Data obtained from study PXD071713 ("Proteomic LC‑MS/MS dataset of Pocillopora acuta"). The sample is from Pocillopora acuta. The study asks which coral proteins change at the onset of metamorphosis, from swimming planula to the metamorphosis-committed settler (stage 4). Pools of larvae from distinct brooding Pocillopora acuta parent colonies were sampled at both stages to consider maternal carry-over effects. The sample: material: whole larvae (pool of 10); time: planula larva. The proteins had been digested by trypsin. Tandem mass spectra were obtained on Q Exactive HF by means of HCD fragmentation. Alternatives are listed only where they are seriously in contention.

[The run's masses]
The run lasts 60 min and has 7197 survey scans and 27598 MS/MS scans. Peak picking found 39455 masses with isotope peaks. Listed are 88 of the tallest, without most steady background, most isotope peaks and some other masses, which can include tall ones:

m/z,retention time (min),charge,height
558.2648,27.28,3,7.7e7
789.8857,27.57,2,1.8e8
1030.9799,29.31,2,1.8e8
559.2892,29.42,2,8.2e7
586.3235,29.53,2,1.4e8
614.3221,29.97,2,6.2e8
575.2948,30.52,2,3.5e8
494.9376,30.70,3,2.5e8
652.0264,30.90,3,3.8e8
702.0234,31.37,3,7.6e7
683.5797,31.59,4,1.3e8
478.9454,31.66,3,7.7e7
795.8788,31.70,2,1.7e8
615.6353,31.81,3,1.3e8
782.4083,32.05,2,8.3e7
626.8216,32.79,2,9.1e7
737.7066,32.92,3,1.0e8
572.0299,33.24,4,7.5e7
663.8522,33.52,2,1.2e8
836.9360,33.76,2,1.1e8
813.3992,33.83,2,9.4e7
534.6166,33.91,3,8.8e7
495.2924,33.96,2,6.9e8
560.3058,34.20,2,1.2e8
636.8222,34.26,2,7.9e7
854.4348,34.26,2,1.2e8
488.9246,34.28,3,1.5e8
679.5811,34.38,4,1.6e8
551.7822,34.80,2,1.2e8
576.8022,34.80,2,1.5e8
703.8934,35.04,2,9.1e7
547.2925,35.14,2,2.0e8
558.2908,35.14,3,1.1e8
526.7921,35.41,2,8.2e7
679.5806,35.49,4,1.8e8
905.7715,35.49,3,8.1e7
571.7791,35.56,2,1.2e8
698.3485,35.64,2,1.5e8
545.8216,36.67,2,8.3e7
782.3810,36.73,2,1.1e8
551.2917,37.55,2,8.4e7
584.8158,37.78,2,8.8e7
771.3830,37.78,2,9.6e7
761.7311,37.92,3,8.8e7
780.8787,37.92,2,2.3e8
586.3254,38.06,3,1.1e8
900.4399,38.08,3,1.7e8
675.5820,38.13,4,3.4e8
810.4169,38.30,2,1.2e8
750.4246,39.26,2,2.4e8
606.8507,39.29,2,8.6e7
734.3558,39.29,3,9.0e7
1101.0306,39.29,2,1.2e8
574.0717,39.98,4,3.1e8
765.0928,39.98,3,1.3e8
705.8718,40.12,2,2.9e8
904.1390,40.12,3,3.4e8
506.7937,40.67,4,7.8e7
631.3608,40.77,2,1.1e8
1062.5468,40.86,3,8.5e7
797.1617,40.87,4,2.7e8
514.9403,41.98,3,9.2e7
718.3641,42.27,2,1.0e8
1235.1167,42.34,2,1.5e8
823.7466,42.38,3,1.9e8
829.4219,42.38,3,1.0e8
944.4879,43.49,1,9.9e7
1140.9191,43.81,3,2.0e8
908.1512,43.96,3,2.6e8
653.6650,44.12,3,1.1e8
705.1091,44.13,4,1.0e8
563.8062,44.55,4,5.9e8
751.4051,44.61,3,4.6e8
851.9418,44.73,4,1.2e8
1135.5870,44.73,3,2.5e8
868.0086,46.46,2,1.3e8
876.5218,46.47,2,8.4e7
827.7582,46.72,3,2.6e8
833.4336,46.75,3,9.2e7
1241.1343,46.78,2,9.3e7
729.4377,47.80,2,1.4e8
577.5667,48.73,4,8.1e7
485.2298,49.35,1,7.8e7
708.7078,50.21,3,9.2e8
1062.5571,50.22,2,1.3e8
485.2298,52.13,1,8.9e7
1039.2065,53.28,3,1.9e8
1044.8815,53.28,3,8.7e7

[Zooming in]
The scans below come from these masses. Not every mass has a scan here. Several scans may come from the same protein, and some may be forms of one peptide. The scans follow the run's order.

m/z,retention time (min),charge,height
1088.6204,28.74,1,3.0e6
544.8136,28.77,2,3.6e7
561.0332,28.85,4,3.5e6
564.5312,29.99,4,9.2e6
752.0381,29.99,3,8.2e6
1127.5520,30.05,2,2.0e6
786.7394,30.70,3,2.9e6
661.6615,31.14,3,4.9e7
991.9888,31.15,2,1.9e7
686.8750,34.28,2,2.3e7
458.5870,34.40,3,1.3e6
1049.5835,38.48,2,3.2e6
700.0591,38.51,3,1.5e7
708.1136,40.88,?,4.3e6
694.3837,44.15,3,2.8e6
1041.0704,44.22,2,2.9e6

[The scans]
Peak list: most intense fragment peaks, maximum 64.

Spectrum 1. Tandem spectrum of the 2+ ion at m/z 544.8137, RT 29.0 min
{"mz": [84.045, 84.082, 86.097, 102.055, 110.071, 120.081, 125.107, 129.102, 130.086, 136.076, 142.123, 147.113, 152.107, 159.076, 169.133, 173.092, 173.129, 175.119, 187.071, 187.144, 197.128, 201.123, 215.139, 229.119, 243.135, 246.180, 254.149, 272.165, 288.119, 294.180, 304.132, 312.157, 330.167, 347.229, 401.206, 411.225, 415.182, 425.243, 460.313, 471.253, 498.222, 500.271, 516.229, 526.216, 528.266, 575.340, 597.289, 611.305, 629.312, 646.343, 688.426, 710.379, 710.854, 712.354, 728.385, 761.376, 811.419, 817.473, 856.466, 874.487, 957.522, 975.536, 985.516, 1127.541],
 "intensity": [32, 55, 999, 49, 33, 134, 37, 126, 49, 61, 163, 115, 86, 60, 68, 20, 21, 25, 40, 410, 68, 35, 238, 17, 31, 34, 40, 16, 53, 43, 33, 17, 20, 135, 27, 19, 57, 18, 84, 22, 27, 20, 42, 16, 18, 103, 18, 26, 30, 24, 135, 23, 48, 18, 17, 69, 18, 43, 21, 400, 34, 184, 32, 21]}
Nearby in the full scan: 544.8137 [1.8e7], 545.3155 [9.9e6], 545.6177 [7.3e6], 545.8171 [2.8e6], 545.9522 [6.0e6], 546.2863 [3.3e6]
Proposed peptide: LTGEIDITVK
Est. probability: 99%
Also possible: none found
Source protein: Uncharacterized protein (pdam_00001018, A0A3M6T619, Pocillopora damicornis)
Fragment assignments: 147.113 y1 | 246.180 y2 | 347.229 y3 | 460.313 y4 | 575.340 y5 | 688.426 y6 | 817.473 y7 | 874.487 y8 | 975.536 y9 | 215.139 b2 | 401.206 b4 | 629.312 b6 | 129.102 y1-H2O | 130.086 y1-NH3 | 957.522 y9-H2O | 197.128 b2-H2O | 254.149 b3-H2O | 611.305 b6-H2O | 187.144 a2 | 159.076 internal-TG | 173.129 internal-TV-CO | 187.071 internal-GE | 201.123 internal-TV | 229.119 internal-ID | 243.135 internal-EI | 288.119 internal-TGE | 312.157 internal-DIT-H2O | 330.167 internal-DIT | 415.182 internal-GEID | 84.045 imm E-H2O | 84.082 imm K-NH3 | 86.097 imm L/I | 102.055 imm E

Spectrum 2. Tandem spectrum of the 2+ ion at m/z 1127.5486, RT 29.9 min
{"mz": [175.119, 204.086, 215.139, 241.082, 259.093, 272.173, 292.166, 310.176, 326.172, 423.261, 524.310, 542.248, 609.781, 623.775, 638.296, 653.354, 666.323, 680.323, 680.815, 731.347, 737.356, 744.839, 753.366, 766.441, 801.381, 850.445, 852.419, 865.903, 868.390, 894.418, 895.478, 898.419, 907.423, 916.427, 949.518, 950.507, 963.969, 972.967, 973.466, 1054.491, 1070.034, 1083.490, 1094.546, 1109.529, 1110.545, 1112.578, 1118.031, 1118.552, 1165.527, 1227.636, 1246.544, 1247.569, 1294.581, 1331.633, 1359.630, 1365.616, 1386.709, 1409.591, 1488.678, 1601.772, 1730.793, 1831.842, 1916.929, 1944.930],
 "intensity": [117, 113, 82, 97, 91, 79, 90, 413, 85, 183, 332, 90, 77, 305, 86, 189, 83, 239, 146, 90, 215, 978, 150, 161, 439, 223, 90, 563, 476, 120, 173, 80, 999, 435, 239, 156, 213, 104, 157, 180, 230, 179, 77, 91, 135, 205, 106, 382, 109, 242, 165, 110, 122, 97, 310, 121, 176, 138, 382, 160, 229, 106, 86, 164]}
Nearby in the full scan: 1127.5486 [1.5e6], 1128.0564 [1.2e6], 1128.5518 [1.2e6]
Proposed peptide: DRVGSTHDSQYIEIETLYK
Est. probability: 99%
Also possible: none found
Source protein: Uncharacterized protein (pdam_00001018, A0A3M6T619, Pocillopora damicornis)
Fragment assignments: 310.176 y2 | 423.261 y3 | 524.310 y4 | 653.354 y5 | 766.441 y6 | 895.478 y7 | 1386.709 y11 | 1070.034 y18^2 | 753.366 b7 | 868.390 b8 | 1083.490 b10 | 542.248 b10^2 | 1246.544 b11 | 623.775 b11^2 | 1359.630 b12 | 680.323 b12^2 | 1488.678 b13 | 744.839 b13^2 | 1601.772 b14 | 801.381 b14^2 | 1730.793 b15 | 865.903 b15^2 | 1831.842 b16 | 916.427 b16^2 | 1944.930 b17 | 972.967 b17^2 | 1054.491 b18^2 | 292.166 y2-H2O | 907.423 b16-H2O^2 | 963.969 b17-H2O^2 | 1331.633 a12 | 1916.929 a17 | 1118.552 parent-H2O^2 | 215.139 internal-TL | 973.466 b17^2 isotope

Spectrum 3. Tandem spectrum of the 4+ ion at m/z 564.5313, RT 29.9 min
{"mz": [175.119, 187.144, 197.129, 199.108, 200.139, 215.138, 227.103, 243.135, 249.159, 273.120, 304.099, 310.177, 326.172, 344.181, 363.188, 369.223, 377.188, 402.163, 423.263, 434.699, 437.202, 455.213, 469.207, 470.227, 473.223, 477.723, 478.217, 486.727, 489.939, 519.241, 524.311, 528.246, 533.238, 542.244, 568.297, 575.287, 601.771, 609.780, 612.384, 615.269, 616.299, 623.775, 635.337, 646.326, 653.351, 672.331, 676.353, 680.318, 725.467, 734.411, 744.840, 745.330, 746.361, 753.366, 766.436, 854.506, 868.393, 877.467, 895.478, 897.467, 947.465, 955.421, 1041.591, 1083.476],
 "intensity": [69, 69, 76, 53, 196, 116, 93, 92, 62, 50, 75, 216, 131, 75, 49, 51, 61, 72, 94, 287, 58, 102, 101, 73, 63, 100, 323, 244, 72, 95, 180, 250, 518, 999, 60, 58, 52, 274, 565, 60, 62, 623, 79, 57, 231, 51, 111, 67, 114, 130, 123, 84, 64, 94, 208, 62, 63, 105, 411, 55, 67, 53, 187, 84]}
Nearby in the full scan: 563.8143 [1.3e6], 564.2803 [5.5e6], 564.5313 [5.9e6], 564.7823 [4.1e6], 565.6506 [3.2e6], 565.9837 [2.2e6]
Proposed peptide: DRVGSTHDSQYIEIETLYK as its M+1 isotope
Est. probability: 99%
Also possible: none found
Source protein: Uncharacterized protein (pdam_00001018, A0A3M6T619, Pocillopora damicornis)
Fragment assignments: 310.177 y2 | 423.263 y3 | 524.311 y4 | 653.351 y5 | 766.436 y6 | 895.478 y7 | 616.299 b6 | 753.366 b7 | 377.188 b7^2 | 868.393 b8 | 434.699 b8^2 | 955.421 b9 | 478.217 b9^2 | 1083.476 b10 | 542.244 b10^2 | 623.775 b11^2 | 680.318 b12^2 | 744.840 b13^2 | 635.337 y5-H2O | 877.467 y7-H2O | 469.207 b9-H2O^2 | 533.238 b10-H2O^2 | 615.269 b11-NH3^2 | 187.144 internal-TL-CO | 197.129 internal-TL-H2O | 215.138 internal-TL | 243.135 internal-IE | 326.172 internal-IET-H2O | 344.181 internal-IET | 473.223 internal-EIET

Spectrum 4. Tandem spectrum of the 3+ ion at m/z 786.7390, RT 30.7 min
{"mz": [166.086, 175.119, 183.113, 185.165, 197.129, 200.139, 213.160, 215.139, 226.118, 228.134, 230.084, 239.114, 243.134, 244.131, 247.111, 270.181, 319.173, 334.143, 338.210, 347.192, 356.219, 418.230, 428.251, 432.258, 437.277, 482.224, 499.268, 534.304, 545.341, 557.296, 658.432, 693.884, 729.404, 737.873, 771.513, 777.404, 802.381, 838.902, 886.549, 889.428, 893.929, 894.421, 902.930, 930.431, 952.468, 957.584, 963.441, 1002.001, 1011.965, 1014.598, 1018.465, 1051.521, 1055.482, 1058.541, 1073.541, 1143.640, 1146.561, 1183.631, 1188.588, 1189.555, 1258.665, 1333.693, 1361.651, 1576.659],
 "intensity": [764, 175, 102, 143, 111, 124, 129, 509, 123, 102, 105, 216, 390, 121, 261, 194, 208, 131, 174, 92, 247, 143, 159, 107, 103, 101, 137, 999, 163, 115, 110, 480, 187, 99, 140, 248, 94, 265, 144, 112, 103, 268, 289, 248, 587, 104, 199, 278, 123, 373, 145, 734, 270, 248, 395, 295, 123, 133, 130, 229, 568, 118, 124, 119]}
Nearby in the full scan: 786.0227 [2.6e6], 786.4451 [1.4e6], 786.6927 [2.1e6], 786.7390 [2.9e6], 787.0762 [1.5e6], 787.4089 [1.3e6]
Proposed peptide: EILVVQSDLSQKENDLEAAEK
Est. probability: 99%
Also possible: none found
Source protein: Uncharacterized protein (pdam_00001018, A0A3M6T619, Pocillopora damicornis)
Fragment assignments: 347.192 y3 | 418.230 y4 | 889.428 y8 | 1018.465 y9 | 1146.561 y10 | 1361.651 y12 | 737.873 y13^2 | 838.902 y15^2 | 902.930 y16^2 | 952.468 y17^2 | 1002.001 y18^2 | 1058.541 y19^2 | 243.134 b2 | 356.219 b3 | 893.929 y16-H2O^2 | 894.421 y16-NH3^2 | 338.210 b3-H2O | 437.277 b4-H2O | 215.139 a2
Apparently also in the isolation window: LAKDEGADIILIGSR, 2+, precursor 785.94. Ions: 175.119 y1 | 319.173 y3 | 428.251 b4 | 432.258 y4 | 545.341 y5 | 557.296 b5 | 771.513 y7 | 1014.598 y10 | 1143.640 y11 | 1258.665 y12

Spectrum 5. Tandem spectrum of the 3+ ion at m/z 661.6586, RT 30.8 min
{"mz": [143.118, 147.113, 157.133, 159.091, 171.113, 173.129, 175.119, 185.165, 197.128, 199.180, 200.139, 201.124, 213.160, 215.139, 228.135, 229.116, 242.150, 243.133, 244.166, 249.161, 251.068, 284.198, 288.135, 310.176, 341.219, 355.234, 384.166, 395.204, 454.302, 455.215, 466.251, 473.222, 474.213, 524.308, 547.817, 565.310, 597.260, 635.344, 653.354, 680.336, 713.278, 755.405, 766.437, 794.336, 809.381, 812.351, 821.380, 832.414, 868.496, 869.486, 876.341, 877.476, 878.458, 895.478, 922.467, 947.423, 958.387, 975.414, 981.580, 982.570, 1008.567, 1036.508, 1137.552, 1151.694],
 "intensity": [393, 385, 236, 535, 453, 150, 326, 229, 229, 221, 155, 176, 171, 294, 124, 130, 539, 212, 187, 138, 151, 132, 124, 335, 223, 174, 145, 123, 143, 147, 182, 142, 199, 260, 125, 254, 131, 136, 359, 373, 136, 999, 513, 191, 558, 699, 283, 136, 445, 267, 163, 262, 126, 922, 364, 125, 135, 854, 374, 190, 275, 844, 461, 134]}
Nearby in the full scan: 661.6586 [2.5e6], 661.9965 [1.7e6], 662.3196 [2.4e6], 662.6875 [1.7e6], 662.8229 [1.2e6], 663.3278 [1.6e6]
Against scan 2, the neutral mass is about 271.13 Da lighter. Recurring here: scan 2's y2, y4, y5, y6 and y7. Shifted by that mass: that scan's b8 to 597.260 (b6 here), b10 to 812.351 (b8 here), b11 to 975.414 (b9 here).
Proposed peptide: VGSTHDSQYIEIETLYK
Est. probability: 99%
Also possible: none found
Source protein: Uncharacterized protein (pdam_00001018, A0A3M6T619, Pocillopora damicornis)
Fragment assignments: 147.113 y1 | 310.176 y2 | 524.308 y4 | 653.354 y5 | 766.437 y6 | 895.478 y7 | 1008.567 y8 | 597.260 b6 | 812.351 b8 | 975.414 b9 | 635.344 y5-H2O | 877.476 y7-H2O | 878.458 y7-NH3 | 794.336 b8-H2O | 958.387 b9-NH3 | 947.423 a9 | 473.222 internal-EIET
Apparently also in the isolation window: WTNLEDVAGYR, 2+, precursor 662.32. Ions: 175.119 y1 | 288.135 b2 | 395.204 y3 | 565.310 y5 | 680.336 y6 | 809.381 y7 | 922.467 y8 | 1036.508 y9 | 1137.552 y10

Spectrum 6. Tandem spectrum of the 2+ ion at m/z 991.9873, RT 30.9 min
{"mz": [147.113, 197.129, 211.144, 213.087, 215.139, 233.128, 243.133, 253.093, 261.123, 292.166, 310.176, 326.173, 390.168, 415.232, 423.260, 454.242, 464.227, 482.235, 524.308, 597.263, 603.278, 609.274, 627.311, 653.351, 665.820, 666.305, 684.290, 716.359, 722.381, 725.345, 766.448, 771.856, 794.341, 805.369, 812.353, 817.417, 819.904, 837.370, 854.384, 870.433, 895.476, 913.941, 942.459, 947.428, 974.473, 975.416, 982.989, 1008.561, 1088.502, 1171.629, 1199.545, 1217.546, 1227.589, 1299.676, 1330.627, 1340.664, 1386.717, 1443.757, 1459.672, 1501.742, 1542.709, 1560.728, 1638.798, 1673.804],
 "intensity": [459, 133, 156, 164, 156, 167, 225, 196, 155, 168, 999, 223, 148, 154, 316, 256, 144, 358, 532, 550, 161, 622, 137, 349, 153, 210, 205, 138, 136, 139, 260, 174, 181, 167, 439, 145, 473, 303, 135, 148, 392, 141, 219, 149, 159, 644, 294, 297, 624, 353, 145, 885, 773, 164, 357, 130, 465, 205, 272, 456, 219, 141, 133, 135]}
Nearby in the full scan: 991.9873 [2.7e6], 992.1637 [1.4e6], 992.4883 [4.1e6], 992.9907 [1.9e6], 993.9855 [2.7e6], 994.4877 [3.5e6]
The same neutral mass as scan 5, in a different charge state and at about the same time. The peaks in common include scan 5's b8, b9, y1, y2, y4, y5, y7 and y8.
Proposed peptide: VGSTHDSQYIEIETLYK
Est. probability: 99%
Also possible: none found
Source protein: Uncharacterized protein (pdam_00001018, A0A3M6T619, Pocillopora damicornis)
Fragment assignments: 147.113 y1 | 310.176 y2 | 423.260 y3 | 524.308 y4 | 653.351 y5 | 895.476 y7 | 1008.561 y8 | 1171.629 y9 | 1299.676 y10 | 1386.717 y11 | 1501.742 y12 | 1638.798 y13 | 819.904 y13^2 | 870.433 y14^2 | 913.941 y15^2 | 942.459 y16^2 | 482.235 b5 | 597.263 b6 | 684.290 b7 | 812.353 b8 | 975.416 b9 | 1088.502 b10 | 1217.546 b11 | 609.274 b11^2 | 1330.627 b12 | 665.820 b12^2 | 1459.672 b13 | 1560.728 b14 | 1673.804 b15 | 292.166 y2-H2O | 464.227 b5-H2O | 794.341 b8-H2O | 1542.709 b14-H2O | 771.856 b14-H2O^2 | 454.242 a5 | 947.428 a9 | 982.989 parent-H2O^2 | 197.129 internal-TL-H2O | 215.139 internal-TL | 243.133 internal-IE | 253.093 internal-HD
Apparently also in the isolation window: IPYENVYKPGTDQKLPYIEYQGETK, 3+, precursor 991.83. Ions: 211.144 b2 | 716.359 b6 | 725.345 y6 | 854.384 y7 | 1227.589 y10

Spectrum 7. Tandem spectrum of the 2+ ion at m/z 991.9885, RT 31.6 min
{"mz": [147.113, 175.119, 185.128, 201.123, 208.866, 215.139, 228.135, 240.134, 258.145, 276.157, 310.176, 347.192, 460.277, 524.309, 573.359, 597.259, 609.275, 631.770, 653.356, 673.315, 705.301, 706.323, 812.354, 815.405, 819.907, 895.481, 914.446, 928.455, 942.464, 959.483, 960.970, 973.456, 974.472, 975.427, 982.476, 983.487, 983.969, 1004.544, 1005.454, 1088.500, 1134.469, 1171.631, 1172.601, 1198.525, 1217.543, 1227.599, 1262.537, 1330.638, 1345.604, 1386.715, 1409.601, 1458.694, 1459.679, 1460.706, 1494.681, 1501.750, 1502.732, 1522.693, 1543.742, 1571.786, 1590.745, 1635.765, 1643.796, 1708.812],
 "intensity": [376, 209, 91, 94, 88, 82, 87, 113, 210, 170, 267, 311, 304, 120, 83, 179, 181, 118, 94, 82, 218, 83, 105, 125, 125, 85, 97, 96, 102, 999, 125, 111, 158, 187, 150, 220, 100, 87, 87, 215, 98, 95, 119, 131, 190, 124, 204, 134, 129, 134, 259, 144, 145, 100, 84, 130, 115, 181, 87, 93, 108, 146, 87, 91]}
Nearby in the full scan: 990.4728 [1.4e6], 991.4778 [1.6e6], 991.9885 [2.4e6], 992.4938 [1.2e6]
The same precursor as scan 6. Shared peaks include that scan's y4, y5, y7, y9, y11, y12, y13^2 and y16^2.
Proposed peptide: VGSTHDSQYIEIETLYK
Est. probability: 98%
Also possible: none found
Source protein: Uncharacterized protein (pdam_00001018, A0A3M6T619, Pocillopora damicornis)
Fragment assignments: 147.113 y1 | 310.176 y2 | 524.309 y4 | 653.356 y5 | 895.481 y7 | 1171.631 y9 | 1386.715 y11 | 1501.750 y12 | 819.907 y13^2 | 942.464 y16^2 | 597.259 b6 | 812.354 b8 | 975.427 b9 | 1088.500 b10 | 1217.543 b11 | 609.275 b11^2 | 1330.638 b12 | 1459.679 b13 | 983.487 parent-NH3^2

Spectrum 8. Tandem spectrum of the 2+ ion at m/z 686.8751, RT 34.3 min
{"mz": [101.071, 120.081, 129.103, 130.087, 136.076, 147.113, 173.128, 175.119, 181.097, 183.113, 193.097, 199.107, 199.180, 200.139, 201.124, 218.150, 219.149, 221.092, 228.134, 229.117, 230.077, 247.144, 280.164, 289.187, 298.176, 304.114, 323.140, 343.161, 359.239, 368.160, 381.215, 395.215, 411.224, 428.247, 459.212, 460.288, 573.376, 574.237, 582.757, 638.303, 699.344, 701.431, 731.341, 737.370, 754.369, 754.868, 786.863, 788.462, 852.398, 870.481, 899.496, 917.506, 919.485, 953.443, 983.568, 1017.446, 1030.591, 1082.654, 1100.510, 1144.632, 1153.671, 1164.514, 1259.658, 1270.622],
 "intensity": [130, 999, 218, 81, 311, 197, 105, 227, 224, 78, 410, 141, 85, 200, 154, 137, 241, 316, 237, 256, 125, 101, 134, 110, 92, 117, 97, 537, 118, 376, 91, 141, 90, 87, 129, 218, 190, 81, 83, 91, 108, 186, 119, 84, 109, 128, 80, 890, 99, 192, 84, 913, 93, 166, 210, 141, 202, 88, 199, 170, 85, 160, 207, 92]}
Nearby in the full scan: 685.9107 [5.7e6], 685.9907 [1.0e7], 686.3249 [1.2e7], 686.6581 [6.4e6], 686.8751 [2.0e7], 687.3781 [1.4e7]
Proposed peptide: IDNLESQLTALR
Est. probability: 99%
Also possible: none found
Source protein: Uncharacterized protein (pdam_00001018, A0A3M6T619, Pocillopora damicornis)
Fragment assignments: 175.119 y1 | 359.239 y3 | 460.288 y4 | 573.376 y5 | 701.431 y6 | 788.462 y7 | 917.506 y8 | 1030.591 y9 | 1144.632 y10 | 1259.658 y11 | 229.117 b2 | 343.161 b3 | 899.496 y8-H2O | 201.124 a2 | 101.071 imm Q
Apparently also in the isolation window: GYFVQPTVFTDVQDHM[+15.9949]R, 3+, precursor 685.99. Ions: 221.092 b2 | 368.160 b3 | 459.212 y3 | 574.237 y4 | 1017.446 y8 | 1164.514 y9

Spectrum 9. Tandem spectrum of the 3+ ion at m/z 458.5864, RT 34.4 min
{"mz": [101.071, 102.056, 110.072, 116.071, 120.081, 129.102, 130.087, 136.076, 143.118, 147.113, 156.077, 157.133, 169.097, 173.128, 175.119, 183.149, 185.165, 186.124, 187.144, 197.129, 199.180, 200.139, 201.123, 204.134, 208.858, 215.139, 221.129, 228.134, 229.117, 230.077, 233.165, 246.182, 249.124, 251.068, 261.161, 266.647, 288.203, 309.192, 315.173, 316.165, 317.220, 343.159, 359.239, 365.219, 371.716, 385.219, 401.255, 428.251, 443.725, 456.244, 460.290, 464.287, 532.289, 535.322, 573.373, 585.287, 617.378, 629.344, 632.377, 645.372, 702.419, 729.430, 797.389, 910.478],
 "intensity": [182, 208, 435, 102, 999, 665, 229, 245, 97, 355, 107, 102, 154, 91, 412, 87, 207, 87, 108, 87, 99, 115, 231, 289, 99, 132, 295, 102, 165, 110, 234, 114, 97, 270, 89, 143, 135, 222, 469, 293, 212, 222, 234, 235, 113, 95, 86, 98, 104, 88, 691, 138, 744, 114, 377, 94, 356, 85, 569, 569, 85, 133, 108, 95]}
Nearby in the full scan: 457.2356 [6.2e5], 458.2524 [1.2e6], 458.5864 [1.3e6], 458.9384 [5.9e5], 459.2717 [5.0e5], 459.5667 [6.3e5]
Proposed peptide: IDNLESQLTALR as its M+1 isotope
Est. probability: 99%
Also possible: none found
Source protein: Uncharacterized protein (pdam_00001018, A0A3M6T619, Pocillopora damicornis)
Fragment assignments: 175.119 y1 | 288.203 y2 | 359.239 y3 | 460.290 y4 | 573.373 y5 | 229.117 b2 | 343.159 b3 | 456.244 b4 | 585.287 b5 | 201.123 a2 | 428.251 a4 | 101.071 imm Q | 102.056 imm E

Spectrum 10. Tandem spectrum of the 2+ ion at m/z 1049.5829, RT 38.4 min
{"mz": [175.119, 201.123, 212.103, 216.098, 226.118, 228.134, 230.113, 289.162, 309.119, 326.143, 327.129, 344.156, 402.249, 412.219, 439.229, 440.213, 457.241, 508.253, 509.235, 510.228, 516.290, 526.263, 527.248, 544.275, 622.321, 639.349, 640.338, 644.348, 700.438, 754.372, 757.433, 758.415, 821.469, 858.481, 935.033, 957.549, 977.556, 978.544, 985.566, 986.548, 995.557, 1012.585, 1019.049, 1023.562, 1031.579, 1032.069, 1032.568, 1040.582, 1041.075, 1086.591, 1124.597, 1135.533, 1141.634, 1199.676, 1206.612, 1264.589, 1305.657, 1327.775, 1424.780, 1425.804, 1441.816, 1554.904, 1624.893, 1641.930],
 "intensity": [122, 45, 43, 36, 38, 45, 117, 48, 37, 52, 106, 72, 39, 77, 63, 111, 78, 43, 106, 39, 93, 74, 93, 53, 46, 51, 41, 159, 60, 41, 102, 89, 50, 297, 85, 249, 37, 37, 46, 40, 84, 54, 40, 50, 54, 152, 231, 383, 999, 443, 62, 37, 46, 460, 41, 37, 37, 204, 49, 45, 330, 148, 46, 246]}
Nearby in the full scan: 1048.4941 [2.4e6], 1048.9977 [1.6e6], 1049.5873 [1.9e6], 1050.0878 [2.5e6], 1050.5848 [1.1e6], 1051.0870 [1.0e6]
Proposed peptide: QTNLSLNKLEVTIQNLNR
Est. probability: 99%
Also possible: none found
Source protein: Uncharacterized protein (pdam_00001018, A0A3M6T619, Pocillopora damicornis)
Fragment assignments: 175.119 y1 | 289.162 y2 | 402.249 y3 | 516.290 y4 | 644.348 y5 | 757.433 y6 | 858.481 y7 | 957.549 y8 | 1086.591 y9 | 1199.676 y10 | 1327.775 y11 | 1441.816 y12 | 1554.904 y13 | 1641.930 y14 | 821.469 y14^2 | 935.033 y16^2 | 985.566 y17^2 | 230.113 b2 | 344.156 b3 | 457.241 b4 | 544.275 b5 | 1012.585 b9 | 1424.780 y12-NH3 | 1624.893 y14-NH3 | 212.103 b2-H2O | 326.143 b3-H2O | 327.129 b3-NH3 | 439.229 b4-H2O | 440.213 b4-NH3 | 526.263 b5-H2O | 527.248 b5-NH3 | 639.349 b6-H2O | 640.338 b6-NH3 | 754.372 b7-NH3 | 995.557 b9-NH3 | 1124.597 b10-NH3 | 1040.582 parent-H2O^2 | 1041.075 parent-NH3^2 | 201.123 internal-LS | 216.098 internal-TN | 228.134 internal-NL

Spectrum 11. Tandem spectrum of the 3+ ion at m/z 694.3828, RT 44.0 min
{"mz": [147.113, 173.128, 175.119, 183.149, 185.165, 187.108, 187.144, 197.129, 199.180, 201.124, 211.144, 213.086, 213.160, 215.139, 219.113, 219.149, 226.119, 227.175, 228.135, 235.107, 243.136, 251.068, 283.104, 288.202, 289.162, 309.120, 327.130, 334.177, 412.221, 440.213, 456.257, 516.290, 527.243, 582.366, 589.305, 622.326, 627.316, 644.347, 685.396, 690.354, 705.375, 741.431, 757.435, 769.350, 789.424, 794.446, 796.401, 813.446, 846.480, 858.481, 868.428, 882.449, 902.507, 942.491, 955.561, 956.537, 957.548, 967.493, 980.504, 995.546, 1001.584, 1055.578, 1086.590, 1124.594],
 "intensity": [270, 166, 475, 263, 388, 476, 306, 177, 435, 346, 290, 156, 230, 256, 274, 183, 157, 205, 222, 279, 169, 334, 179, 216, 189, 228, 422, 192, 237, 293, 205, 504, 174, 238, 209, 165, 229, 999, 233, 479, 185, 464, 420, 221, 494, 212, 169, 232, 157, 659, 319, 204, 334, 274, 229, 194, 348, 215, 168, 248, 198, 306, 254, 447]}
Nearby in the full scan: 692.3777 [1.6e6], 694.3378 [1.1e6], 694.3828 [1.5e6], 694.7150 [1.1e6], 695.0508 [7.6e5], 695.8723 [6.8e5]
Compared with scan 10, the neutral mass is about 17.02 Da lighter. Recurring here: that scan's y1, y2, y4, y5, y6, y7, y8 and y9. Moved by the same mass: scan 10's b2 to 213.086, b3 to 327.130, b4 to 440.213, b5 to 527.243, b9 to 995.546.
Proposed peptide: [-17.0265]-QTNLSLNKLEVTIQNLNR
Est. probability: 99%
Also possible: none found
Source protein: Uncharacterized protein (pdam_00001018, A0A3M6T619, Pocillopora damicornis)
Fragment assignments: 175.119 y1 | 289.162 y2 | 516.290 y4 | 644.347 y5 | 757.435 y6 | 858.481 y7 | 957.548 y8 | 1086.590 y9 | 213.086 b2 | 327.130 b3 | 440.213 b4 | 527.243 b5 | 995.546 b9 | 1124.594 b10 | 627.316 y5-NH3 | 309.120 b3-H2O | 622.326 b6-H2O | 412.221 a4

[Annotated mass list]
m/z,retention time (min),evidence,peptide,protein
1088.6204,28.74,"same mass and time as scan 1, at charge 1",LTGEIDITVK,Uncharacterized protein (A0A3M6T619)
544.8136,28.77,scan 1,LTGEIDITVK,Uncharacterized protein (A0A3M6T619)
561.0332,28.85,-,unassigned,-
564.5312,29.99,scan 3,DRVGSTHDSQYIEIETLYK as its M+1 isotope,Uncharacterized protein (A0A3M6T619)
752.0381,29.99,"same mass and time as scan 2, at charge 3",DRVGSTHDSQYIEIETLYK,Uncharacterized protein (A0A3M6T619)
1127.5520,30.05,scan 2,DRVGSTHDSQYIEIETLYK,Uncharacterized protein (A0A3M6T619)
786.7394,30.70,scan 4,EILVVQSDLSQKENDLEAAEK,Uncharacterized protein (A0A3M6T619)
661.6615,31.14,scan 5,VGSTHDSQYIEIETLYK,Uncharacterized protein (A0A3M6T619)
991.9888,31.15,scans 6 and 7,VGSTHDSQYIEIETLYK,Uncharacterized protein (A0A3M6T619)
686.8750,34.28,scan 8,IDNLESQLTALR,Uncharacterized protein (A0A3M6T619)
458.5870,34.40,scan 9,IDNLESQLTALR as its M+1 isotope,Uncharacterized protein (A0A3M6T619)
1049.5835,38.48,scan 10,QTNLSLNKLEVTIQNLNR,Uncharacterized protein (A0A3M6T619)
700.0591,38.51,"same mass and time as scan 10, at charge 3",QTNLSLNKLEVTIQNLNR,Uncharacterized protein (A0A3M6T619)
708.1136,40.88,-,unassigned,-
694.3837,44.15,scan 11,[-17.0265]-QTNLSLNKLEVTIQNLNR,Uncharacterized protein (A0A3M6T619)
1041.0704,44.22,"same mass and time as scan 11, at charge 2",[-17.0265]-QTNLSLNKLEVTIQNLNR,Uncharacterized protein (A0A3M6T619)

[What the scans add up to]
- Scans 1, 2, 3, 4, 5, 6, 7, 8, 9, 10 and 11: 6 peptides of Uncharacterized protein (pdam_00001018, A0A3M6T619, Pocillopora damicornis). These scans cover residues 787-796, 900-920, 936-947, 1183-1200 and 1206-1224 of its 2782 residues.